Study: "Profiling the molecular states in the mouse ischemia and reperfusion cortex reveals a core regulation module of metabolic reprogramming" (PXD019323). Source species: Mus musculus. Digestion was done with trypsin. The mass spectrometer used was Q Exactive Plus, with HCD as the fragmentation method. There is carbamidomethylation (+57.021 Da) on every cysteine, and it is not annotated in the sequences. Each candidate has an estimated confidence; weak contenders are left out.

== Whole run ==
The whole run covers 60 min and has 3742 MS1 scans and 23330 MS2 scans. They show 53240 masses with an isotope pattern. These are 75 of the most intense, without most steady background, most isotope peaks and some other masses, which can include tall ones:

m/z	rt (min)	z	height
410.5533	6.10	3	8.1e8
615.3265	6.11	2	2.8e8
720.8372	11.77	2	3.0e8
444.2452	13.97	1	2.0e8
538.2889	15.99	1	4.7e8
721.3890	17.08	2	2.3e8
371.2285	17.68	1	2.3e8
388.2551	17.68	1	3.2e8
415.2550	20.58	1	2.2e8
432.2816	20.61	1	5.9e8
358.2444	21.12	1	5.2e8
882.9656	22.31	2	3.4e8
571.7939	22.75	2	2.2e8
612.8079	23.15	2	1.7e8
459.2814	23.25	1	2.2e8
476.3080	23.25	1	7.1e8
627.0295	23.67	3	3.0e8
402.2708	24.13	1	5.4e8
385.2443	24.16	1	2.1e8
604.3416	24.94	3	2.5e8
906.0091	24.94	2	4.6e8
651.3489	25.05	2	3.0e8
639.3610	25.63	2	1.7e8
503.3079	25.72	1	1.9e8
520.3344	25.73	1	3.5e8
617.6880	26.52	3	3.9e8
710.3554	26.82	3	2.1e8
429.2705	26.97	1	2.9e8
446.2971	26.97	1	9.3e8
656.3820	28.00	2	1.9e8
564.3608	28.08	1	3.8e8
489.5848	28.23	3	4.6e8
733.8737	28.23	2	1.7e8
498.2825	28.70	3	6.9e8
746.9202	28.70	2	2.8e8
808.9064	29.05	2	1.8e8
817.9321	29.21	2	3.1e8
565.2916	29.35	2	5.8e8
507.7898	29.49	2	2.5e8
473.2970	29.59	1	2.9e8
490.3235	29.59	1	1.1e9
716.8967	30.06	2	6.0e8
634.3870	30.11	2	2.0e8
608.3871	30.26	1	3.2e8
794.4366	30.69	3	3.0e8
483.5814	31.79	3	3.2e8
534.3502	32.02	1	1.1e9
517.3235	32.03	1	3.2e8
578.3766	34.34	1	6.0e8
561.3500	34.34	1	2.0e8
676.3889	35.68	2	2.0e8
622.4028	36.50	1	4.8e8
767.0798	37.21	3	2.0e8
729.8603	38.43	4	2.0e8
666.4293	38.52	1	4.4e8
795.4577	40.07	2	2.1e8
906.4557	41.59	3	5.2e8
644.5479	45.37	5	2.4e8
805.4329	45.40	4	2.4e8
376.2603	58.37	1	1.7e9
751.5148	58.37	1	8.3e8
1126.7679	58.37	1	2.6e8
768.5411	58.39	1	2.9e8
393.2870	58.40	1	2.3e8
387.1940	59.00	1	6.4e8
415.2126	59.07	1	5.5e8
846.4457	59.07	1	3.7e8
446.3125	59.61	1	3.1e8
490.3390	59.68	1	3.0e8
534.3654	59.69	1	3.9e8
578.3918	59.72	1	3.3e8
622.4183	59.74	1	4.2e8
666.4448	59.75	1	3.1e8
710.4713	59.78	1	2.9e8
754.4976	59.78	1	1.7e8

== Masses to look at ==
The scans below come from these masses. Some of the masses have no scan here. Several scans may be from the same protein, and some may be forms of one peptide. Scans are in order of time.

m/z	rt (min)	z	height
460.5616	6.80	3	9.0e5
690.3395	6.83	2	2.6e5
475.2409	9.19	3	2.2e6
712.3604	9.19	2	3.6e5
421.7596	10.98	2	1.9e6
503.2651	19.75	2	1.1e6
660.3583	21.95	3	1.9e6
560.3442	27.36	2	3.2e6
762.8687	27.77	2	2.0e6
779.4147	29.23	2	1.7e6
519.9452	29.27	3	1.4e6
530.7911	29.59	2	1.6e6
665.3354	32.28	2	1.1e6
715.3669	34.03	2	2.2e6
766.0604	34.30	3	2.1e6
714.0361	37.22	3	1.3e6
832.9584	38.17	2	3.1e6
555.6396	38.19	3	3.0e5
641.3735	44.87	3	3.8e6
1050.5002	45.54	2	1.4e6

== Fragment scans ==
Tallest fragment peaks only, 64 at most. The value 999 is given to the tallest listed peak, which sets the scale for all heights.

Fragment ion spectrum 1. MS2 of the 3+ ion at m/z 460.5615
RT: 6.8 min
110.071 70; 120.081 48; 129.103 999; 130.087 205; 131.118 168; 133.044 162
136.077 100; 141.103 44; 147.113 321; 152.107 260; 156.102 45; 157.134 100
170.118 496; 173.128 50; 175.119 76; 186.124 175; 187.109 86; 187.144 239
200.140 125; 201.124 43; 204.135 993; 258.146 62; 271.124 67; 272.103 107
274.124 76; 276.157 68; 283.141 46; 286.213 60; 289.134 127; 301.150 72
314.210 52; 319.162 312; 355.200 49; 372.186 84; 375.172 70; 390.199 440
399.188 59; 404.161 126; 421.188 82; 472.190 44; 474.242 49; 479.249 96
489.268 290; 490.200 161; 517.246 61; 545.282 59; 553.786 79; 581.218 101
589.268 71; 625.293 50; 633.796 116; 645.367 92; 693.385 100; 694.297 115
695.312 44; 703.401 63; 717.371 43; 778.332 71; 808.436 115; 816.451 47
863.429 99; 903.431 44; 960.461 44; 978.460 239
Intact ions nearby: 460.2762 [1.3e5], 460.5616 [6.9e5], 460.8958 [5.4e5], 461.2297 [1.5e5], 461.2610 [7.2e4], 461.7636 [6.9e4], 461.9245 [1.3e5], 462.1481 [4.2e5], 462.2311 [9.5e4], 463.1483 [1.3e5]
First choice: LCKDCK[hydroxyisobutyryl]VADGK
Probability correct: 90%
From: Tubulin polymerization-promoting protein family member 3 (Tppp3, Q9CRB6)
Assigned peaks:
110.071 70 (none); 120.081 48 (none); 129.103 999 (y1-H2O); 130.087 205 (y1-NH3); 131.118 168 (none); 133.044 162 (C(cam) immonium)
136.077 100 (none); 141.103 44 (none); 147.113 321 (y1); 152.107 260 (none); 156.102 45 (none); 157.134 100 (none)
170.118 496 (none); 173.128 50 (none); 175.119 76 (none); 186.124 175 (y2-H2O); 187.109 86 (y2-NH3); 187.144 239 (none)
200.140 125 (none); 201.124 43 (none); 204.135 993 (y2); 258.146 62 (none); 271.124 67 (none); 272.103 107 (none)
274.124 76 (b2); 276.157 68 (none); 283.141 46 (none); 286.213 60 (int. K[hydroxyisobutyryl]V-CO); 289.134 127 (int. CK); 301.150 72 (y3-H2O)
314.210 52 (int. K[hydroxyisobutyryl]V); 319.162 312 (y3); 355.200 49 (none); 372.186 84 (y4-H2O); 375.172 70 (int. CK[hydroxyisobutyryl]); 390.199 440 (y4)
399.188 59 (none); 404.161 126 (int. CKD); 421.188 82 (none); 472.190 44 (none); 474.242 49 (int. CK[hydroxyisobutyryl]V); 479.249 96 (none)
489.268 290 (y5); 490.200 161 (int. DCK[hydroxyisobutyryl]); 517.246 61 (b4); 545.282 59 (none); 553.786 79 (y9²⁺); 581.218 101 (none)
589.268 71 (int. DCK[hydroxyisobutyryl]V); 625.293 50 (none); 633.796 116 (y10²⁺); 645.367 92 (none); 693.385 100 (none); 694.297 115 (none)
695.312 44 (none); 703.401 63 (y6); 717.371 43 (none); 778.332 71 (none); 808.436 115 (none); 816.451 47 (none)
863.429 99 (y7); 903.431 44 (none); 960.461 44 (none); 978.460 239 (y8)

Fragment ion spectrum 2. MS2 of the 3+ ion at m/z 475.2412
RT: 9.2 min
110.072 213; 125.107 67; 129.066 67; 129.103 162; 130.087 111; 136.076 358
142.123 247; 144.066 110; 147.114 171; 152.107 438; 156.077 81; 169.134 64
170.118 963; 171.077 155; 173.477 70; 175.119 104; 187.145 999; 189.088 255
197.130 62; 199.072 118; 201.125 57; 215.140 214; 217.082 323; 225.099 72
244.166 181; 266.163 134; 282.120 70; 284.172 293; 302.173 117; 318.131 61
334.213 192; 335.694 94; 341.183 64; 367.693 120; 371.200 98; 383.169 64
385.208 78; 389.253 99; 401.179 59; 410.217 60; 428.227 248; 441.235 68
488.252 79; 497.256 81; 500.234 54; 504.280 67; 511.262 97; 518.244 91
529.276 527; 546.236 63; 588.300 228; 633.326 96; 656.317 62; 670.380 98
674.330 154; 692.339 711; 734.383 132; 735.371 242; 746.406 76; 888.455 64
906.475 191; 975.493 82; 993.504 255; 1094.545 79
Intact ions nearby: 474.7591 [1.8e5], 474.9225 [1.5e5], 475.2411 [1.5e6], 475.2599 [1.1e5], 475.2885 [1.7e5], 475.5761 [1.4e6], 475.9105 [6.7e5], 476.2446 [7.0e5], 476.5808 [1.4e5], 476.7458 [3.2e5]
First choice: LTDTSK[hydroxyisobutyryl]YTGSHK
Probability correct: 90%
From: Tubulin polymerization-promoting protein family member 3 (Tppp3, Q9CRB6)
Assigned peaks:
110.072 213 (H immonium); 125.107 67 (none); 129.066 67 (none); 129.103 162 (y1-H2O); 130.087 111 (y1-NH3); 136.076 358 (Y immonium)
142.123 247 (none); 144.066 110 (none); 147.114 171 (y1); 152.107 438 (none); 156.077 81 (none); 169.134 64 (none)
170.118 963 (none); 171.077 155 (int. TS-H2O); 173.477 70 (none); 175.119 104 (none); 187.145 999 (a2); 189.088 255 (int. TS)
197.130 62 (b2-H2O); 199.072 118 (int. TD-H2O); 201.125 57 (none); 215.140 214 (b2); 217.082 323 (int. TD); 225.099 72 (int. SH)
244.166 181 (none); 266.163 134 (y2-H2O); 282.120 70 (int. GSH); 284.172 293 (y2); 302.173 117 (a3); 318.131 61 (int. TDT)
334.213 192 (none); 335.694 94 (none); 341.183 64 (none); 367.693 120 (none); 371.200 98 (none); 383.169 64 (int. TGSH)
385.208 78 (none); 389.253 99 (none); 401.179 59 (none); 410.217 60 (y4-H2O); 428.227 248 (y4); 441.235 68 (none)
488.252 79 (y8-H2O²⁺); 497.256 81 (y8²⁺); 500.234 54 (b5-H2O); 504.280 67 (none); 511.262 97 (y5-H2O); 518.244 91 (b5)
529.276 527 (y5); 546.236 63 (none); 588.300 228 (none); 633.326 96 (none); 656.317 62 (none); 670.380 98 (none)
674.330 154 (y6-H2O); 692.339 711 (y6); 734.383 132 (none); 735.371 242 (none); 746.406 76 (none); 888.455 64 (y7-H2O)
906.475 191 (y7); 975.493 82 (y8-H2O); 993.504 255 (y8); 1094.545 79 (y9)

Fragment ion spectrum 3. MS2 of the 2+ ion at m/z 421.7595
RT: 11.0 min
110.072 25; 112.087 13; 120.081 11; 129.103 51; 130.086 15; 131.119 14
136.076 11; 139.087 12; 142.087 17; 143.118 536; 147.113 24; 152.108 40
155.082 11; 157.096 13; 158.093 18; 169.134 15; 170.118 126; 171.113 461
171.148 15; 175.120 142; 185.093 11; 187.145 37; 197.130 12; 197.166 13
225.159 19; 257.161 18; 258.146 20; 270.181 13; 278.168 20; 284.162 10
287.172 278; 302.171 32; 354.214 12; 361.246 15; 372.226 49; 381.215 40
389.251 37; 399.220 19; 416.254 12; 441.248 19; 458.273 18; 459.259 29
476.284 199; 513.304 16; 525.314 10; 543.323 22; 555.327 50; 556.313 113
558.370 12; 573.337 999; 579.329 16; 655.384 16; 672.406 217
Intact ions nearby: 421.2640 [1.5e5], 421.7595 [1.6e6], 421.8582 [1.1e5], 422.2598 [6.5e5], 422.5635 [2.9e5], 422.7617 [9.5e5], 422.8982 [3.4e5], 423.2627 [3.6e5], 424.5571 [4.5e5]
First choice: AVVPSK[hydroxyisobutyryl]R
Probability correct: 90%
From: Heterogeneous nuclear ribonucleoproteins C1/C2 (Hnrnpc, Q9Z204)
Assigned peaks:
110.072 25 (none); 112.087 13 (R-NH3 immonium); 120.081 11 (none); 129.103 51 (none); 130.086 15 (none); 131.119 14 (none)
136.076 11 (none); 139.087 12 (none); 142.087 17 (none); 143.118 536 (a2); 147.113 24 (none); 152.108 40 (none)
155.082 11 (none); 157.096 13 (int. PS-CO); 158.093 18 (y1-NH3); 169.134 15 (int. VP-CO); 170.118 126 (none); 171.113 461 (b2)
171.148 15 (none); 175.120 142 (y1); 185.093 11 (int. PS); 187.145 37 (none); 197.130 12 (int. VP); 197.166 13 (none)
225.159 19 (none); 257.161 18 (none); 258.146 20 (none); 270.181 13 (b3); 278.168 20 (y4-H2O²⁺); 284.162 10 (int. VPS)
287.172 278 (y4²⁺); 302.171 32 (int. SK[hydroxyisobutyryl]); 354.214 12 (none); 361.246 15 (none); 372.226 49 (y2-NH3); 381.215 40 (none)
389.251 37 (y2); 399.220 19 (none); 416.254 12 (none); 441.248 19 (none); 458.273 18 (y3-H2O); 459.259 29 (y3-NH3)
476.284 199 (y3); 513.304 16 (none); 525.314 10 (none); 543.323 22 (none); 555.327 50 (y4-H2O); 556.313 113 (y4-NH3)
558.370 12 (none); 573.337 999 (y4); 579.329 16 (none); 655.384 16 (y5-NH3); 672.406 217 (y5)

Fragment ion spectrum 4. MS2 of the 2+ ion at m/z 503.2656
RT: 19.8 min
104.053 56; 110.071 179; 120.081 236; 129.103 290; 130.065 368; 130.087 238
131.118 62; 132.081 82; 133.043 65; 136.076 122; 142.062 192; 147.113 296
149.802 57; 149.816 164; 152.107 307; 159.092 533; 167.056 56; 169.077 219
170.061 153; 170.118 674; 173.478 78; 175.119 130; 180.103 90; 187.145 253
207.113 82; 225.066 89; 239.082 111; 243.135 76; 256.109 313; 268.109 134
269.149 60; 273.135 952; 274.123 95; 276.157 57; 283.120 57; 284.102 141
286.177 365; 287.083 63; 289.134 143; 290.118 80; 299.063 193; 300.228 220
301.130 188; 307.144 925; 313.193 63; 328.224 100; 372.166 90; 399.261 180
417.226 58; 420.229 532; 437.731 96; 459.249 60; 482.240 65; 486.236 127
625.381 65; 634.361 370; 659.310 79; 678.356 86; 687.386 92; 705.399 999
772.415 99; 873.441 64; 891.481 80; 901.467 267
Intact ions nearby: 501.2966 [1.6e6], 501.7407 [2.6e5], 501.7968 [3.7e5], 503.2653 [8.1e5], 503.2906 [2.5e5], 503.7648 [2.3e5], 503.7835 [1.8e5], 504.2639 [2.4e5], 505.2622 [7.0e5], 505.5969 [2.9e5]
First choice: NWAK[hydroxyisobutyryl]LCK
Probability correct: 90%
From: Tubulin polymerization-promoting protein family member 3 (Tppp3, Q9CRB6)
Assigned peaks:
104.053 56 (none); 110.071 179 (none); 120.081 236 (none); 129.103 290 (y1-H2O); 130.065 368 (none); 130.087 238 (y1-NH3)
131.118 62 (none); 132.081 82 (none); 133.043 65 (C(cam) immonium); 136.076 122 (none); 142.062 192 (none); 147.113 296 (y1)
149.802 57 (none); 149.816 164 (none); 152.107 307 (none); 159.092 533 (W immonium); 167.056 56 (none); 169.077 219 (none)
170.061 153 (none); 170.118 674 (none); 173.478 78 (none); 175.119 130 (none); 180.103 90 (none); 187.145 253 (none)
207.113 82 (none); 225.066 89 (none); 239.082 111 (none); 243.135 76 (none); 256.109 313 (none); 268.109 134 (none)
269.149 60 (none); 273.135 952 (a2); 274.123 95 (int. LC); 276.157 57 (none); 283.120 57 (b2-H2O); 284.102 141 (b2-NH3)
286.177 365 (int. AK[hydroxyisobutyryl]); 287.083 63 (none); 289.134 143 (y2-H2O); 290.118 80 (y2-NH3); 299.063 193 (none); 300.228 220 (int. K[hydroxyisobutyryl]L-CO)
301.130 188 (b2); 307.144 925 (y2); 313.193 63 (none); 328.224 100 (int. K[hydroxyisobutyryl]L); 372.166 90 (b3); 399.261 180 (int. AK[hydroxyisobutyryl]L)
417.226 58 (none); 420.229 532 (y3); 437.731 96 (y6-NH3²⁺); 459.249 60 (none); 482.240 65 (none); 486.236 127 (none)
625.381 65 (none); 634.361 370 (y4); 659.310 79 (none); 678.356 86 (none); 687.386 92 (none); 705.399 999 (y5)
772.415 99 (none); 873.441 64 (none); 891.481 80 (y6); 901.467 267 (none)

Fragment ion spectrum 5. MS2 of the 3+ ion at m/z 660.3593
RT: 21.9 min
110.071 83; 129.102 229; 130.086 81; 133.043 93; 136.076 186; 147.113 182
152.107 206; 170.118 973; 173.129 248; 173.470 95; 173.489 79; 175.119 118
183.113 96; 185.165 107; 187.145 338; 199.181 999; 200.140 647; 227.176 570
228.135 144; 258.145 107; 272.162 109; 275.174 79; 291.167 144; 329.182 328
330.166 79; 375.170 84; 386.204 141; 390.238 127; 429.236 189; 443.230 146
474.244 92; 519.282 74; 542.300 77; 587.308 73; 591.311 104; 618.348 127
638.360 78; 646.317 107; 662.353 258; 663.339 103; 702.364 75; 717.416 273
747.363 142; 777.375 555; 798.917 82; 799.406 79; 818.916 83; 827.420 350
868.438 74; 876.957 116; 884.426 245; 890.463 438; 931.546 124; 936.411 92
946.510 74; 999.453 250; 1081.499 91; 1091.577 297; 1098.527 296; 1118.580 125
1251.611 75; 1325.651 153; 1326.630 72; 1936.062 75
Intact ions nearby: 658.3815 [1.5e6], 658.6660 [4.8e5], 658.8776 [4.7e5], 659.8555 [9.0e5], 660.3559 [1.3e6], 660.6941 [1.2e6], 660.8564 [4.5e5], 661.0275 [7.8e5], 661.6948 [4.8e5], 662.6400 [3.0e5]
First choice: LLVGGK[hydroxyisobutyryl]NIVDHTNEQQK
Probability correct: 90%
From: Kinesin-like protein KIF3B (Kif3b, Q61771)
Assigned peaks:
110.071 83 (H immonium); 129.102 229 (y1-H2O); 130.086 81 (y1-NH3); 133.043 93 (none); 136.076 186 (none); 147.113 182 (y1)
152.107 206 (none); 170.118 973 (none); 173.129 248 (none); 173.470 95 (none); 173.489 79 (none); 175.119 118 (none)
183.113 96 (none); 185.165 107 (none); 187.145 338 (none); 199.181 999 (a2); 200.140 647 (none); 227.176 570 (b2)
228.135 144 (none); 258.145 107 (y2-NH3); 272.162 109 (none); 275.174 79 (y2); 291.167 144 (none); 329.182 328 (int. GGK[hydroxyisobutyryl])
330.166 79 (none); 375.170 84 (none); 386.204 141 (y3-NH3); 390.238 127 (none); 429.236 189 (none); 443.230 146 (int. GGK[hydroxyisobutyryl]N)
474.244 92 (none); 519.282 74 (none); 542.300 77 (none); 587.308 73 (none); 591.311 104 (none); 618.348 127 (none)
638.360 78 (none); 646.317 107 (y5); 662.353 258 (none); 663.339 103 (y11²⁺); 702.364 75 (none); 717.416 273 (none)
747.363 142 (y6); 777.375 555 (none); 798.917 82 (y13²⁺); 799.406 79 (none); 818.916 83 (y14-NH3²⁺); 827.420 350 (y14²⁺)
868.438 74 (y15-NH3²⁺); 876.957 116 (y15²⁺); 884.426 245 (y7); 890.463 438 (none); 931.546 124 (none); 936.411 92 (none)
946.510 74 (none); 999.453 250 (y8); 1081.499 91 (y9-NH3); 1091.577 297 (none); 1098.527 296 (y9); 1118.580 125 (none)
1251.611 75 (none); 1325.651 153 (y11); 1326.630 72 (none); 1936.062 75 (none)

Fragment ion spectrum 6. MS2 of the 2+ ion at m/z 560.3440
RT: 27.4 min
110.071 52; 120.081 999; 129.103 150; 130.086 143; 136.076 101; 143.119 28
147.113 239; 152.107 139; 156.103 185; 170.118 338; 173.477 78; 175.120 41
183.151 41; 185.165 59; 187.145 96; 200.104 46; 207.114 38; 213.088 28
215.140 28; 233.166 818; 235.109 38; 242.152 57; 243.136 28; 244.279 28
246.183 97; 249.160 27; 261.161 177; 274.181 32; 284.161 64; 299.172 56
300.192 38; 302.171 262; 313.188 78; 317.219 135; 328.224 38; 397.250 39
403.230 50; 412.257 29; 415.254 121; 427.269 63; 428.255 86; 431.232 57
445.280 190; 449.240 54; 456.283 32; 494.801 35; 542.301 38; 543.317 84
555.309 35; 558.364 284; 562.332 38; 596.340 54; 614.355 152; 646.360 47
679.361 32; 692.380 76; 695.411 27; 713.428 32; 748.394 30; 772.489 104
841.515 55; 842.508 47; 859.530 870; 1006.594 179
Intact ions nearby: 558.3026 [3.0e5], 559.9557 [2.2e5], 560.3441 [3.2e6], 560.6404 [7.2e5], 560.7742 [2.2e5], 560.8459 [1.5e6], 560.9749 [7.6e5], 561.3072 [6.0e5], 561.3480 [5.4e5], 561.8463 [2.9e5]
First choice: LFSK[hydroxyisobutyryl]LQAVK
Probability correct: 90%
From: Kinesin-like protein KIF3B (Kif3b, Q61771)
Assigned peaks:
110.071 52 (none); 120.081 999 (F immonium); 129.103 150 (y1-H2O); 130.086 143 (y1-NH3); 136.076 101 (none); 143.119 28 (none)
147.113 239 (y1); 152.107 139 (none); 156.103 185 (none); 170.118 338 (none); 173.477 78 (none); 175.120 41 (none)
183.151 41 (none); 185.165 59 (none); 187.145 96 (none); 200.104 46 (int. QA); 207.114 38 (int. FS-CO); 213.088 28 (none)
215.140 28 (none); 233.166 818 (a2); 235.109 38 (int. FS); 242.152 57 (int. LQ); 243.136 28 (none); 244.279 28 (none)
246.183 97 (y2); 249.160 27 (none); 261.161 177 (b2); 274.181 32 (none); 284.161 64 (int. SK[hydroxyisobutyryl]-H2O); 299.172 56 (int. QAV)
300.192 38 (y3-NH3); 302.171 262 (int. SK[hydroxyisobutyryl]); 313.188 78 (int. LQA); 317.219 135 (y3); 328.224 38 (int. K[hydroxyisobutyryl]L); 397.250 39 (none)
403.230 50 (none); 412.257 29 (int. LQAV); 415.254 121 (int. SK[hydroxyisobutyryl]L); 427.269 63 (y4-H2O); 428.255 86 (y4-NH3); 431.232 57 (int. FSK[hydroxyisobutyryl]-H2O)
445.280 190 (y4); 449.240 54 (int. FSK[hydroxyisobutyryl]); 456.283 32 (int. K[hydroxyisobutyryl]LQ); 494.801 35 (y8-H2O²⁺); 542.301 38 (none); 543.317 84 (int. SK[hydroxyisobutyryl]LQ)
555.309 35 (none); 558.364 284 (y5); 562.332 38 (b4); 596.340 54 (none); 614.355 152 (none); 646.360 47 (none)
679.361 32 (none); 692.380 76 (none); 695.411 27 (none); 713.428 32 (none); 748.394 30 (none); 772.489 104 (y6)
841.515 55 (y7-H2O); 842.508 47 (y7-NH3); 859.530 870 (y7); 1006.594 179 (y8)

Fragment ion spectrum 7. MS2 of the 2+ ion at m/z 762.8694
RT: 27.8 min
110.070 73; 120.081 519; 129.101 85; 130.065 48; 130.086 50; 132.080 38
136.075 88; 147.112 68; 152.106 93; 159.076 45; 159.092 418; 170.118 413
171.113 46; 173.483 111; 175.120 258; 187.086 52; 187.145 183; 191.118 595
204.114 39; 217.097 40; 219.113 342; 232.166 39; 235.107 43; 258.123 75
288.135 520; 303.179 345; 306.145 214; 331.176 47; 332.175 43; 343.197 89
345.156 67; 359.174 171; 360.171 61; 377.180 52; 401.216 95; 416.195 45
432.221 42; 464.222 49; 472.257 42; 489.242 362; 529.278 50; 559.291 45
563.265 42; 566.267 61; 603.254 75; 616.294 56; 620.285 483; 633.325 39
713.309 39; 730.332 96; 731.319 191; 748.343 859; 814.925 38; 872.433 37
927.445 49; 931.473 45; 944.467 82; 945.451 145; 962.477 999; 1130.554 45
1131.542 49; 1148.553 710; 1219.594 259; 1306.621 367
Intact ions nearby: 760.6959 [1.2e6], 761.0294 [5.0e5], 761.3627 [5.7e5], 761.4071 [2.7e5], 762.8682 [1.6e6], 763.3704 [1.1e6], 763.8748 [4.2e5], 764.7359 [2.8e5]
First choice: AFSAWK[hydroxyisobutyryl]QMGEQR
Probability correct: 90%
From: Purine nucleoside phosphorylase (Pnp2, Q9D8C9)
Assigned peaks:
110.070 73 (none); 120.081 519 (F immonium); 129.101 85 (none); 130.065 48 (none); 130.086 50 (none); 132.080 38 (none)
136.075 88 (none); 147.112 68 (none); 152.106 93 (none); 159.076 45 (int. SA); 159.092 418 (W immonium); 170.118 413 (none)
171.113 46 (none); 173.483 111 (none); 175.120 258 (y1); 187.086 52 (none); 187.145 183 (none); 191.118 595 (a2)
204.114 39 (none); 217.097 40 (int. FS-H2O); 219.113 342 (b2); 232.166 39 (none); 235.107 43 (int. FS); 258.123 75 (int. AW)
288.135 520 (b3-H2O); 303.179 345 (y2); 306.145 214 (b3); 331.176 47 (none); 332.175 43 (none); 343.197 89 (int. K[hydroxyisobutyryl]Q)
345.156 67 (int. SAW); 359.174 171 (b4-H2O); 360.171 61 (none); 377.180 52 (b4); 401.216 95 (none); 416.195 45 (none)
432.221 42 (y3); 464.222 49 (none); 472.257 42 (int. AWK[hydroxyisobutyryl]); 489.242 362 (y4); 529.278 50 (int. WK[hydroxyisobutyryl]Q); 559.291 45 (int. SAWK[hydroxyisobutyryl])
563.265 42 (b5); 566.267 61 (y8-NH3²⁺); 603.254 75 (y5-NH3); 616.294 56 (none); 620.285 483 (y5); 633.325 39 (none)
713.309 39 (none); 730.332 96 (y6-H2O); 731.319 191 (y6-NH3); 748.343 859 (y6); 814.925 38 (none); 872.433 37 (none)
927.445 49 (none); 931.473 45 (none); 944.467 82 (y7-H2O); 945.451 145 (y7-NH3); 962.477 999 (y7); 1130.554 45 (y8-H2O)
1131.542 49 (none); 1148.553 710 (y8); 1219.594 259 (y9); 1306.621 367 (y10)

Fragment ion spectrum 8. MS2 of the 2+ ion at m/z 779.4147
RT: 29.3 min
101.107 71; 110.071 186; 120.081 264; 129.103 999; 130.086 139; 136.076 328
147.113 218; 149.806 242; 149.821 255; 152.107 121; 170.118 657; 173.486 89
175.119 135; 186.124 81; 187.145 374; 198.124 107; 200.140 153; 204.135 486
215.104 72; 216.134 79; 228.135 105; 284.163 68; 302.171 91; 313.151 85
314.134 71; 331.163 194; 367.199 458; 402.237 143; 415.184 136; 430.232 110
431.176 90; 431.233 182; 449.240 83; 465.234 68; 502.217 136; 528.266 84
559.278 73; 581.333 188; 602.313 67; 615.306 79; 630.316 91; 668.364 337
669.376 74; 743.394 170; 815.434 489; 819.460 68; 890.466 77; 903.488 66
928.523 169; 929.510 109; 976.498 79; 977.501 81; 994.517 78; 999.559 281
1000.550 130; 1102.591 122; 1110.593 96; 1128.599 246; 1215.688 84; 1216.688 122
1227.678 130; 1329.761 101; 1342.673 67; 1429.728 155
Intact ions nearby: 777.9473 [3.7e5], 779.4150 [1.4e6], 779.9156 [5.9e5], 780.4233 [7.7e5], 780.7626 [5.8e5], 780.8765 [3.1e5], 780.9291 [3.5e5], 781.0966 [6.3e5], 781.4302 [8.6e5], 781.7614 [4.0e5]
First choice: KSDVEAIFSK[hydroxyisobutyryl]YGK
Probability correct: 90%
From: Heterogeneous nuclear ribonucleoproteins C1/C2 (Hnrnpc, Q9Z204)
Assigned peaks:
101.107 71 (a1); 110.071 186 (none); 120.081 264 (F immonium); 129.103 999 (y1-H2O); 130.086 139 (y1-NH3); 136.076 328 (Y immonium)
147.113 218 (y1); 149.806 242 (none); 149.821 255 (none); 152.107 121 (none); 170.118 657 (none); 173.486 89 (none)
175.119 135 (none); 186.124 81 (y2-H2O); 187.145 374 (none); 198.124 107 (b2-H2O); 200.140 153 (none); 204.135 486 (y2)
215.104 72 (int. DV); 216.134 79 (b2); 228.135 105 (none); 284.163 68 (int. SK[hydroxyisobutyryl]-H2O); 302.171 91 (int. SK[hydroxyisobutyryl]); 313.151 85 (b3-H2O)
314.134 71 (b3-NH3); 331.163 194 (b3); 367.199 458 (y3); 402.237 143 (a4); 415.184 136 (int. DVEA); 430.232 110 (b4)
431.176 90 (none); 431.233 182 (int. FSK[hydroxyisobutyryl]-H2O); 449.240 83 (int. FSK[hydroxyisobutyryl]); 465.234 68 (int. SK[hydroxyisobutyryl]Y); 502.217 136 (none); 528.266 84 (none)
559.278 73 (b5); 581.333 188 (y4); 602.313 67 (a6); 615.306 79 (none); 630.316 91 (b6); 668.364 337 (y5)
669.376 74 (none); 743.394 170 (b7); 815.434 489 (y6); 819.460 68 (none); 890.466 77 (b8); 903.488 66 (none)
928.523 169 (y7); 929.510 109 (none); 976.498 79 (none); 977.501 81 (b9); 994.517 78 (none); 999.559 281 (y8)
1000.550 130 (none); 1102.591 122 (none); 1110.593 96 (y9-H2O); 1128.599 246 (y9); 1215.688 84 (none); 1216.688 122 (none)
1227.678 130 (y10); 1329.761 101 (none); 1342.673 67 (none); 1429.728 155 (y12)

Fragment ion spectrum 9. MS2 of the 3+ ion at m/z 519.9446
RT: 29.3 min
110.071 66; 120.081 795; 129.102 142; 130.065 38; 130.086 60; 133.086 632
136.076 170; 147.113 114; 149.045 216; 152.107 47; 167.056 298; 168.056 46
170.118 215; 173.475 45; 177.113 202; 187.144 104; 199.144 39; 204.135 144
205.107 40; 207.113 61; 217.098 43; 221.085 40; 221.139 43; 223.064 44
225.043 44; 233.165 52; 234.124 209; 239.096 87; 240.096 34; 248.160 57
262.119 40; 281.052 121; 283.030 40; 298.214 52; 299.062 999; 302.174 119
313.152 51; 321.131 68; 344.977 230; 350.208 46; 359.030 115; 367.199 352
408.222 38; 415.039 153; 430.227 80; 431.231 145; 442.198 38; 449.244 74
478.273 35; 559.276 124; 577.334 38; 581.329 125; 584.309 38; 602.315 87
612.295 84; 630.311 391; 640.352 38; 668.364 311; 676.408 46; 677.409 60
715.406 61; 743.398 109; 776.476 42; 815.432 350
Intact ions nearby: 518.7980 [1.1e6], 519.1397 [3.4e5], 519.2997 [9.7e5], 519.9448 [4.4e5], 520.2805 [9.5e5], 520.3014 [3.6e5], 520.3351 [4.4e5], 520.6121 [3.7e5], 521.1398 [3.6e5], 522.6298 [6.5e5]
Same neutral mass as scan 8, in a different charge state and at about the same time. Shared peaks include that scan's b6, b7, y1, y2, y3, y4, y5 and y6.
First choice: KSDVEAIFSK[hydroxyisobutyryl]YGK
Probability correct: 90%
From: Heterogeneous nuclear ribonucleoproteins C1/C2 (Hnrnpc, Q9Z204)
Assigned peaks:
110.071 66 (none); 120.081 795 (F immonium); 129.102 142 (y1-H2O); 130.065 38 (none); 130.086 60 (y1-NH3); 133.086 632 (none)
136.076 170 (Y immonium); 147.113 114 (y1); 149.045 216 (none); 152.107 47 (none); 167.056 298 (none); 168.056 46 (none)
170.118 215 (none); 173.475 45 (none); 177.113 202 (none); 187.144 104 (none); 199.144 39 (none); 204.135 144 (y2)
205.107 40 (none); 207.113 61 (none); 217.098 43 (none); 221.085 40 (none); 221.139 43 (none); 223.064 44 (none)
225.043 44 (none); 233.165 52 (none); 234.124 209 (none); 239.096 87 (none); 240.096 34 (none); 248.160 57 (none)
262.119 40 (none); 281.052 121 (none); 283.030 40 (none); 298.214 52 (none); 299.062 999 (none); 302.174 119 (none)
313.152 51 (b3-H2O); 321.131 68 (none); 344.977 230 (none); 350.208 46 (none); 359.030 115 (none); 367.199 352 (y3)
408.222 38 (y6²⁺); 415.039 153 (none); 430.227 80 (b4); 431.231 145 (int. FSK[hydroxyisobutyryl]-H2O); 442.198 38 (none); 449.244 74 (int. FSK[hydroxyisobutyryl])
478.273 35 (none); 559.276 124 (b5); 577.334 38 (none); 581.329 125 (y4); 584.309 38 (none); 602.315 87 (a6)
612.295 84 (b6-H2O); 630.311 391 (b6); 640.352 38 (none); 668.364 311 (y5); 676.408 46 (none); 677.409 60 (none)
715.406 61 (a7); 743.398 109 (b7); 776.476 42 (none); 815.432 350 (y6)

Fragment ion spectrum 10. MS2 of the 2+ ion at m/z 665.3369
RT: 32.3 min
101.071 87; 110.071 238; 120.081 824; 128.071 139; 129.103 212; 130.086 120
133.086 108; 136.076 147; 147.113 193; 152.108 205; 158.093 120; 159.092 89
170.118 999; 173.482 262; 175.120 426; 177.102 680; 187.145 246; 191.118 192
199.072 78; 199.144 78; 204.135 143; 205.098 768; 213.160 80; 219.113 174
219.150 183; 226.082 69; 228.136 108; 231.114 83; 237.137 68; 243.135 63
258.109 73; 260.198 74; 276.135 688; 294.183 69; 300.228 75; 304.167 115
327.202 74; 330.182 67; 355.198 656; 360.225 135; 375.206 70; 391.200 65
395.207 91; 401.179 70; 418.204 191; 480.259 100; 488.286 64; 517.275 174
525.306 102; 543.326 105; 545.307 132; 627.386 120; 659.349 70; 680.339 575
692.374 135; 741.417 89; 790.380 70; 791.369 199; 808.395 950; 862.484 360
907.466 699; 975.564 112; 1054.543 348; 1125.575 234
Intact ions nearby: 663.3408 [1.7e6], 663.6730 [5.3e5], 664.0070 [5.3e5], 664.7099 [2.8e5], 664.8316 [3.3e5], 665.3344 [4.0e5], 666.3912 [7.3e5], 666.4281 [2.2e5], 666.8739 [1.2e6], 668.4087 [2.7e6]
First choice: GFAFVQYVNER
Probability correct: 99%
From: Heterogeneous nuclear ribonucleoproteins C1/C2 (Hnrnpc, Q9Z204)
Assigned peaks:
101.071 87 (Q immonium); 110.071 238 (none); 120.081 824 (F immonium); 128.071 139 (none); 129.103 212 (none); 130.086 120 (none)
133.086 108 (none); 136.076 147 (Y immonium); 147.113 193 (none); 152.108 205 (none); 158.093 120 (y1-NH3); 159.092 89 (none)
170.118 999 (none); 173.482 262 (none); 175.120 426 (y1); 177.102 680 (a2); 187.145 246 (none); 191.118 192 (int. FA-CO)
199.072 78 (none); 199.144 78 (none); 204.135 143 (none); 205.098 768 (b2); 213.160 80 (none); 219.113 174 (int. FA)
219.150 183 (none); 226.082 69 (none); 228.136 108 (int. VQ); 231.114 83 (none); 237.137 68 (none); 243.135 63 (none)
258.109 73 (none); 260.198 74 (none); 276.135 688 (b3); 294.183 69 (none); 300.228 75 (none); 304.167 115 (y2)
327.202 74 (none); 330.182 67 (none); 355.198 656 (none); 360.225 135 (none); 375.206 70 (int. FVQ); 391.200 65 (int. VQY)
395.207 91 (none); 401.179 70 (y3-NH3); 418.204 191 (y3); 480.259 100 (none); 488.286 64 (none); 517.275 174 (y4)
525.306 102 (none); 543.326 105 (none); 545.307 132 (none); 627.386 120 (none); 659.349 70 (none); 680.339 575 (y5)
692.374 135 (none); 741.417 89 (none); 790.380 70 (y6-H2O); 791.369 199 (y6-NH3); 808.395 950 (y6); 862.484 360 (none)
907.466 699 (y7); 975.564 112 (none); 1054.543 348 (y8); 1125.575 234 (y9)

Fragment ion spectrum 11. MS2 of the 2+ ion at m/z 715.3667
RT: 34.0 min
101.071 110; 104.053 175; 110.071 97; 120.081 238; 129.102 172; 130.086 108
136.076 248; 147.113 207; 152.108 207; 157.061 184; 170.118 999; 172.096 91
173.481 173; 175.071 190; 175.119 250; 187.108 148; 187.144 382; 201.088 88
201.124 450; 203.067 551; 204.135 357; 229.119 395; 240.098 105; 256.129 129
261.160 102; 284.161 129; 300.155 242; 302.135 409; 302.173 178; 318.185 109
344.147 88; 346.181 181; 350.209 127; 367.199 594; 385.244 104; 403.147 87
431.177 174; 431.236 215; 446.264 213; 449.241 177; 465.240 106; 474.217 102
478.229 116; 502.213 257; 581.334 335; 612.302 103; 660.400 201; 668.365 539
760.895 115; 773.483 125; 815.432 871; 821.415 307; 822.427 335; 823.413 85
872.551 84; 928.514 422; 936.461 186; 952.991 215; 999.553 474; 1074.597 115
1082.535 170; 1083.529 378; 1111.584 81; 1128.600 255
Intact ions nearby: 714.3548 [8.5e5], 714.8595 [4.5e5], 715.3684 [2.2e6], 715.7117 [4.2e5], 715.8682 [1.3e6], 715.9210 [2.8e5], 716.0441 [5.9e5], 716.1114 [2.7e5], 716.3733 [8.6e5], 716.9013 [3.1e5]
Relative to scan 9, the neutral mass is about 128.09 Da lighter. The peaks in common include that scan's y1, y2, y3, y4, y5 and y6. Moved by the same mass: that scan's b4 to 302.135 (b3 here), b5 to 431.177 (b4 here), b6 to 502.213 (b5 here).
First choice: SDVEAIFSK[hydroxyisobutyryl]YGK
Probability correct: 90%
From: Heterogeneous nuclear ribonucleoproteins C1/C2 (Hnrnpc, Q9Z204)
Assigned peaks:
101.071 110 (none); 104.053 175 (none); 110.071 97 (none); 120.081 238 (F immonium); 129.102 172 (y1-H2O); 130.086 108 (y1-NH3)
136.076 248 (Y immonium); 147.113 207 (y1); 152.108 207 (none); 157.061 184 (none); 170.118 999 (none); 172.096 91 (none)
173.481 173 (none); 175.071 190 (a2); 175.119 250 (none); 187.108 148 (y2-NH3); 187.144 382 (none); 201.088 88 (int. EA)
201.124 450 (int. VE-CO); 203.067 551 (b2); 204.135 357 (y2); 229.119 395 (int. VE); 240.098 105 (none); 256.129 129 (none)
261.160 102 (int. IF); 284.161 129 (int. SK[hydroxyisobutyryl]-H2O); 300.155 242 (int. VEA); 302.135 409 (b3); 302.173 178 (int. SK[hydroxyisobutyryl]); 318.185 109 (none)
344.147 88 (int. DVE); 346.181 181 (none); 350.209 127 (none); 367.199 594 (y3); 385.244 104 (none); 403.147 87 (none)
431.177 174 (b4); 431.236 215 (none); 446.264 213 (none); 449.241 177 (int. FSK[hydroxyisobutyryl]); 465.240 106 (none); 474.217 102 (none)
478.229 116 (none); 502.213 257 (b5); 581.334 335 (y4); 612.302 103 (int. FSK[hydroxyisobutyryl]Y); 660.400 201 (none); 668.365 539 (y5)
760.895 115 (none); 773.483 125 (none); 815.432 871 (y6); 821.415 307 (none); 822.427 335 (none); 823.413 85 (none)
872.551 84 (none); 928.514 422 (y7); 936.461 186 (none); 952.991 215 (none); 999.553 474 (y8); 1074.597 115 (none)
1082.535 170 (none); 1083.529 378 (none); 1111.584 81 (none); 1128.600 255 (y9)

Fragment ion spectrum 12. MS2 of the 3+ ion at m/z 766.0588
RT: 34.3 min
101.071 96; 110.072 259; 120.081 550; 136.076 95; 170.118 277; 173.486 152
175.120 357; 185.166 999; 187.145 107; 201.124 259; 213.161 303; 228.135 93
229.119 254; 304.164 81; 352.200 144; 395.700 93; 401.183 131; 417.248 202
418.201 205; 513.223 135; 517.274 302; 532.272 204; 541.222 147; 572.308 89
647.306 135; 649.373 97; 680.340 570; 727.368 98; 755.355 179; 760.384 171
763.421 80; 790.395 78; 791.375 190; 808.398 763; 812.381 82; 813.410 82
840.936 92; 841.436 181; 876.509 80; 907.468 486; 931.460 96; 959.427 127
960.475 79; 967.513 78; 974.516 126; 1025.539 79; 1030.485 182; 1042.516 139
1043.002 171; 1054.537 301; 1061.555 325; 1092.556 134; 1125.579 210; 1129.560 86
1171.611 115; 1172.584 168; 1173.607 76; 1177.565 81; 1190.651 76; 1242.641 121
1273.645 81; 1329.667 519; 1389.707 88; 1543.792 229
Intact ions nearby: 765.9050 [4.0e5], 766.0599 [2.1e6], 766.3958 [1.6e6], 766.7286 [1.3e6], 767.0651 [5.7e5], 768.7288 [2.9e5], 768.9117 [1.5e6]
Relative to scan 10, the neutral mass is about 966.50 Da heavier. The peaks in common include scan 10's y2, y3, y4, y5, y6, y7, y8 and y9. Moved by the same mass: that scan's b2 to 1171.611 (b10 here), b3 to 1242.641 (b11 here).
First choice: IVGCSVHK[hydroxyisobutyryl]GFAFVQYVNER
Probability correct: 90%
From: Heterogeneous nuclear ribonucleoproteins C1/C2 (Hnrnpc, Q9Z204)
Assigned peaks:
101.071 96 (Q immonium); 110.072 259 (H immonium); 120.081 550 (F immonium); 136.076 95 (Y immonium); 170.118 277 (none); 173.486 152 (none)
175.120 357 (y1); 185.166 999 (a2); 187.145 107 (none); 201.124 259 (none); 213.161 303 (b2); 228.135 93 (int. VQ)
229.119 254 (none); 304.164 81 (y2); 352.200 144 (int. HK[hydroxyisobutyryl]); 395.700 93 (y6-H2O²⁺); 401.183 131 (y3-NH3); 417.248 202 (none)
418.201 205 (y3); 513.223 135 (none); 517.274 302 (y4); 532.272 204 (none); 541.222 147 (none); 572.308 89 (none)
647.306 135 (none); 649.373 97 (none); 680.340 570 (y5); 727.368 98 (none); 755.355 179 (none); 760.384 171 (p-NH3³⁺)
763.421 80 (none); 790.395 78 (y6-H2O); 791.375 190 (y6-NH3); 808.398 763 (y6); 812.381 82 (none); 813.410 82 (none)
840.936 92 (y13²⁺); 841.436 181 (y13²⁺ iso1); 876.509 80 (none); 907.468 486 (y7); 931.460 96 (b16-NH3²⁺); 959.427 127 (none)
960.475 79 (none); 967.513 78 (b8); 974.516 126 (none); 1025.539 79 (none); 1030.485 182 (none); 1042.516 139 (y17²⁺)
1043.002 171 (none); 1054.537 301 (y8); 1061.555 325 (none); 1092.556 134 (none); 1125.579 210 (y9); 1129.560 86 (none)
1171.611 115 (b10); 1172.584 168 (none); 1173.607 76 (none); 1177.565 81 (none); 1190.651 76 (none); 1242.641 121 (b11)
1273.645 81 (none); 1329.667 519 (y11); 1389.707 88 (b12); 1543.792 229 (y12)

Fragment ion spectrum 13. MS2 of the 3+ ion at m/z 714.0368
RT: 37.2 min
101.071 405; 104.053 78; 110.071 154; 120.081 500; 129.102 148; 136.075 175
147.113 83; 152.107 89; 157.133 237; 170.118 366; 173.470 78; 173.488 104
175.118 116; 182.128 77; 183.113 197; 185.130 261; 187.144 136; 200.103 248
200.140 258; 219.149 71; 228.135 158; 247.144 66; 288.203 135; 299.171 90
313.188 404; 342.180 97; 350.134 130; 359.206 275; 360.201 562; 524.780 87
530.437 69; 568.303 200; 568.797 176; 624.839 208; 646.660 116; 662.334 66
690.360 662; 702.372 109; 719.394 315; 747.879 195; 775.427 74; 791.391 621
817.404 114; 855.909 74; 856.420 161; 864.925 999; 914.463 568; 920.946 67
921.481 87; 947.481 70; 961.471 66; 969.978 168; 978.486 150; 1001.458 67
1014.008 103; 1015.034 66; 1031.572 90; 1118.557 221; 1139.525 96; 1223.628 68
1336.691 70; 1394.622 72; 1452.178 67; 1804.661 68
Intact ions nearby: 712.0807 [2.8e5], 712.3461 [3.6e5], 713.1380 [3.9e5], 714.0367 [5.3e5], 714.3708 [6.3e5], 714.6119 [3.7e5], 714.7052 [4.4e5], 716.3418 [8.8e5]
First choice: LAQVFSDMISK[hydroxyisobutyryl]DGFRPSR
Probability correct: 90%
From: Transferrin receptor protein 1 (Tfrc, Q62351)
Assigned peaks:
101.071 405 (Q immonium); 104.053 78 (M immonium); 110.071 154 (none); 120.081 500 (F immonium); 129.102 148 (none); 136.075 175 (none)
147.113 83 (none); 152.107 89 (none); 157.133 237 (a2); 170.118 366 (none); 173.470 78 (none); 173.488 104 (none)
175.118 116 (y1); 182.128 77 (none); 183.113 197 (none); 185.130 261 (b2); 187.144 136 (none); 200.103 248 (int. AQ)
200.140 258 (int. QV-CO); 219.149 71 (int. VF-CO); 228.135 158 (int. QV); 247.144 66 (int. VF); 288.203 135 (none); 299.171 90 (int. AQV)
313.188 404 (b3); 342.180 97 (y3-NH3); 350.134 130 (int. FSD); 359.206 275 (y3); 360.201 562 (y6²⁺); 524.780 87 (y8²⁺)
530.437 69 (none); 568.303 200 (y9²⁺); 568.797 176 (none); 624.839 208 (y10²⁺); 646.660 116 (none); 662.334 66 (none)
690.360 662 (y11²⁺); 702.372 109 (y6-NH3); 719.394 315 (y6); 747.879 195 (y12²⁺); 775.427 74 (none); 791.391 621 (y13²⁺)
817.404 114 (y7-NH3); 855.909 74 (y14-H2O²⁺); 856.420 161 (y14-NH3²⁺); 864.925 999 (y14²⁺); 914.463 568 (y15²⁺); 920.946 67 (none)
921.481 87 (none); 947.481 70 (none); 961.471 66 (none); 969.978 168 (y16-NH3²⁺); 978.486 150 (y16²⁺); 1001.458 67 (none)
1014.008 103 (y17²⁺); 1015.034 66 (none); 1031.572 90 (none); 1118.557 221 (y9-NH3); 1139.525 96 (none); 1223.628 68 (none)
1336.691 70 (none); 1394.622 72 (none); 1452.178 67 (none); 1804.661 68 (none)

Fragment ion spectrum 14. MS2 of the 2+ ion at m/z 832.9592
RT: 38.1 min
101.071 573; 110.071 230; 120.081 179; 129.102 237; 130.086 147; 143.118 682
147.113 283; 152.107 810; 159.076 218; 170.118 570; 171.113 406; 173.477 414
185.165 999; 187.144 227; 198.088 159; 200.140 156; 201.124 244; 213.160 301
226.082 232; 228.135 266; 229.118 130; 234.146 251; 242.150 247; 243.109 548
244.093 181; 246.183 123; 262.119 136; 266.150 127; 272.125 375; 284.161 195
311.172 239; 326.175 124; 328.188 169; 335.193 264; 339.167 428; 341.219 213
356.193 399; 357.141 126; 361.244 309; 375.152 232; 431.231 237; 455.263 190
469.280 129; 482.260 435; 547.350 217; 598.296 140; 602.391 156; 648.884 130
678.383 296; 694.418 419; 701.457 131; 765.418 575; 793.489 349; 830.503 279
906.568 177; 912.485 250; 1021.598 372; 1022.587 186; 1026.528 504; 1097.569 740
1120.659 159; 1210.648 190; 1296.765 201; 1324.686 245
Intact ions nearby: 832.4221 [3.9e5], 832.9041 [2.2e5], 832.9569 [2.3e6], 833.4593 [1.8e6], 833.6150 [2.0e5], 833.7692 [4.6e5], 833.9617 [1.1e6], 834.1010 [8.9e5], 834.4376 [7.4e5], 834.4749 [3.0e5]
First choice: AVTGTDVDIVFSK[hydroxyisobutyryl]VK
Probability correct: 90%
From: Tubulin polymerization-promoting protein family member 3 (Tppp3, Q9CRB6)
Assigned peaks:
101.071 573 (none); 110.071 230 (none); 120.081 179 (F immonium); 129.102 237 (y1-H2O); 130.086 147 (y1-NH3); 143.118 682 (a2)
147.113 283 (y1); 152.107 810 (none); 159.076 218 (none); 170.118 570 (none); 171.113 406 (b2); 173.477 414 (none)
185.165 999 (none); 187.144 227 (none); 198.088 159 (none); 200.140 156 (none); 201.124 244 (none); 213.160 301 (none)
226.082 232 (none); 228.135 266 (none); 229.118 130 (none); 234.146 251 (none); 242.150 247 (none); 243.109 548 (none)
244.093 181 (none); 246.183 123 (y2); 262.119 136 (none); 266.150 127 (none); 272.125 375 (none); 284.161 195 (none)
311.172 239 (b4-H2O); 326.175 124 (none); 328.188 169 (none); 335.193 264 (none); 339.167 428 (none); 341.219 213 (none)
356.193 399 (none); 357.141 126 (none); 361.244 309 (none); 375.152 232 (none); 431.231 237 (none); 455.263 190 (none)
469.280 129 (none); 482.260 435 (none); 547.350 217 (y4); 598.296 140 (none); 602.391 156 (none); 648.884 130 (none)
678.383 296 (none); 694.418 419 (y5); 701.457 131 (none); 765.418 575 (none); 793.489 349 (y6); 830.503 279 (none)
906.568 177 (y7); 912.485 250 (none); 1021.598 372 (y8); 1022.587 186 (none); 1026.528 504 (none); 1097.569 740 (none)
1120.659 159 (y9); 1210.648 190 (none); 1296.765 201 (none); 1324.686 245 (none)

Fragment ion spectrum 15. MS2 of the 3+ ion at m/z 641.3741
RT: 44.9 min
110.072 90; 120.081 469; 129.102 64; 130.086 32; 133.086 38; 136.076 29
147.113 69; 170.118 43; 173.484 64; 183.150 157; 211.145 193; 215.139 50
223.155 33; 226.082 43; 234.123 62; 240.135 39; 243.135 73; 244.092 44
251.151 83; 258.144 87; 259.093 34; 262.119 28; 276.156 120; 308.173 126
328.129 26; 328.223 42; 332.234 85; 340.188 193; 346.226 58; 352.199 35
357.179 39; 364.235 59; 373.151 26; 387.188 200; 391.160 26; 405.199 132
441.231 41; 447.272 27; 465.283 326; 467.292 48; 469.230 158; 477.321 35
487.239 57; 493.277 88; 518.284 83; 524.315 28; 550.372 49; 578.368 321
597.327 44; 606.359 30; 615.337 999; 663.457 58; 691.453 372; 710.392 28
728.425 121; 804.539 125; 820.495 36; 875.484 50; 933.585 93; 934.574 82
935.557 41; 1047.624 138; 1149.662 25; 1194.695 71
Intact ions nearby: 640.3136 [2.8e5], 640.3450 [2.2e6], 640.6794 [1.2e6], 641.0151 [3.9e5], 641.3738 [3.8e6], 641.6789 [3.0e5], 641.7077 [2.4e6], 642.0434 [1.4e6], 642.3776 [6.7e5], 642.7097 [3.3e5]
First choice: LK[hydroxyisobutyryl]HLIIENFIPLEEK
Probability correct: 90%
From: Kinesin-like protein KIF3B (Kif3b, Q61771)
Assigned peaks:
110.072 90 (H immonium); 120.081 469 (F immonium); 129.102 64 (y1-H2O); 130.086 32 (y1-NH3); 133.086 38 (none); 136.076 29 (none)
147.113 69 (y1); 170.118 43 (none); 173.484 64 (none); 183.150 157 (int. IP-CO); 211.145 193 (int. IP); 215.139 50 (int. IE-CO)
223.155 33 (int. HL-CO); 226.082 43 (int. EN-H2O); 234.123 62 (int. NF-CO); 240.135 39 (none); 243.135 73 (int. IE); 244.092 44 (int. EN)
251.151 83 (int. HL); 258.144 87 (y2-H2O); 259.093 34 (int. EE); 262.119 28 (int. NF); 276.156 120 (y2); 308.173 126 (y5²⁺)
328.129 26 (none); 328.223 42 (b2); 332.234 85 (none); 340.188 193 (int. PLE); 346.226 58 (b5²⁺); 352.199 35 (int. K[hydroxyisobutyryl]H)
357.179 39 (int. IEN); 364.235 59 (int. HLI); 373.151 26 (int. ENF-H2O); 387.188 200 (y3-H2O); 391.160 26 (int. ENF); 405.199 132 (y3)
441.231 41 (none); 447.272 27 (b3-H2O); 465.283 326 (b3); 467.292 48 (b7²⁺); 469.230 158 (int. PLEE); 477.321 35 (int. HLII)
487.239 57 (none); 493.277 88 (none); 518.284 83 (y4); 524.315 28 (b8²⁺); 550.372 49 (a4); 578.368 321 (b4)
597.327 44 (y5-H2O); 606.359 30 (none); 615.337 999 (y5); 663.457 58 (a5); 691.453 372 (b5); 710.392 28 (none)
728.425 121 (y6); 804.539 125 (b6); 820.495 36 (none); 875.484 50 (y7); 933.585 93 (b7); 934.574 82 (none)
935.557 41 (none); 1047.624 138 (b8); 1149.662 25 (none); 1194.695 71 (b9)

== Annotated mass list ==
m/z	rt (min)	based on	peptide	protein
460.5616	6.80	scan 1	LCKDCK[hydroxyisobutyryl]VADGK	Tppp3
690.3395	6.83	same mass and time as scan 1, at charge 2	LCKDCK[hydroxyisobutyryl]VADGK	Tppp3
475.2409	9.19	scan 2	LTDTSK[hydroxyisobutyryl]YTGSHK	Tppp3
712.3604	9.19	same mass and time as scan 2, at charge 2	LTDTSK[hydroxyisobutyryl]YTGSHK	Tppp3
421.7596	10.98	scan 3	AVVPSK[hydroxyisobutyryl]R	Hnrnpc
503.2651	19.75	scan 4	NWAK[hydroxyisobutyryl]LCK	Tppp3
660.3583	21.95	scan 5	LLVGGK[hydroxyisobutyryl]NIVDHTNEQQK	Kif3b
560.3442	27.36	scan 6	LFSK[hydroxyisobutyryl]LQAVK	Kif3b
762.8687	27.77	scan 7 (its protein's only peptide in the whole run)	AFSAWK[hydroxyisobutyryl]QMGEQR	Pnp2 (rests on one peptide)
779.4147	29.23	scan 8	KSDVEAIFSK[hydroxyisobutyryl]YGK	Hnrnpc
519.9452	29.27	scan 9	KSDVEAIFSK[hydroxyisobutyryl]YGK	Hnrnpc
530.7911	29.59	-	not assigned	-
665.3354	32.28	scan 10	GFAFVQYVNER	Hnrnpc
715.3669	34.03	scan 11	SDVEAIFSK[hydroxyisobutyryl]YGK	Hnrnpc
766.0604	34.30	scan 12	IVGCSVHK[hydroxyisobutyryl]GFAFVQYVNER	Hnrnpc
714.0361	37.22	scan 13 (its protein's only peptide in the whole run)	LAQVFSDMISK[hydroxyisobutyryl]DGFRPSR	Tfrc (rests on one peptide)
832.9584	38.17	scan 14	AVTGTDVDIVFSK[hydroxyisobutyryl]VK	Tppp3
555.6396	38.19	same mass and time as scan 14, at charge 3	AVTGTDVDIVFSK[hydroxyisobutyryl]VK	Tppp3
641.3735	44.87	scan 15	LK[hydroxyisobutyryl]HLIIENFIPLEEK	Kif3b
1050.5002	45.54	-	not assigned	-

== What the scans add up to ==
- Scans 1, 2, 4 and 14: 4 peptides of Tubulin polymerization-promoting protein family member 3 (Tppp3, Q9CRB6). These scans cover residues 34-63 and 125-136 of its 176 residues.
- Scans 3, 8, 9, 10, 11 and 12: 5 peptides of Heterogeneous nuclear ribonucleoproteins C1/C2 (Hnrnpc, Q9Z204). These scans cover residues 30-61 and 152-158 of its 313 residues.
- Scans 5, 6 and 15: 3 peptides of Kinesin-like protein KIF3B (Kif3b, Q61771). These scans cover residues 474-490, 544-552 and 582-596 of its 747 residues.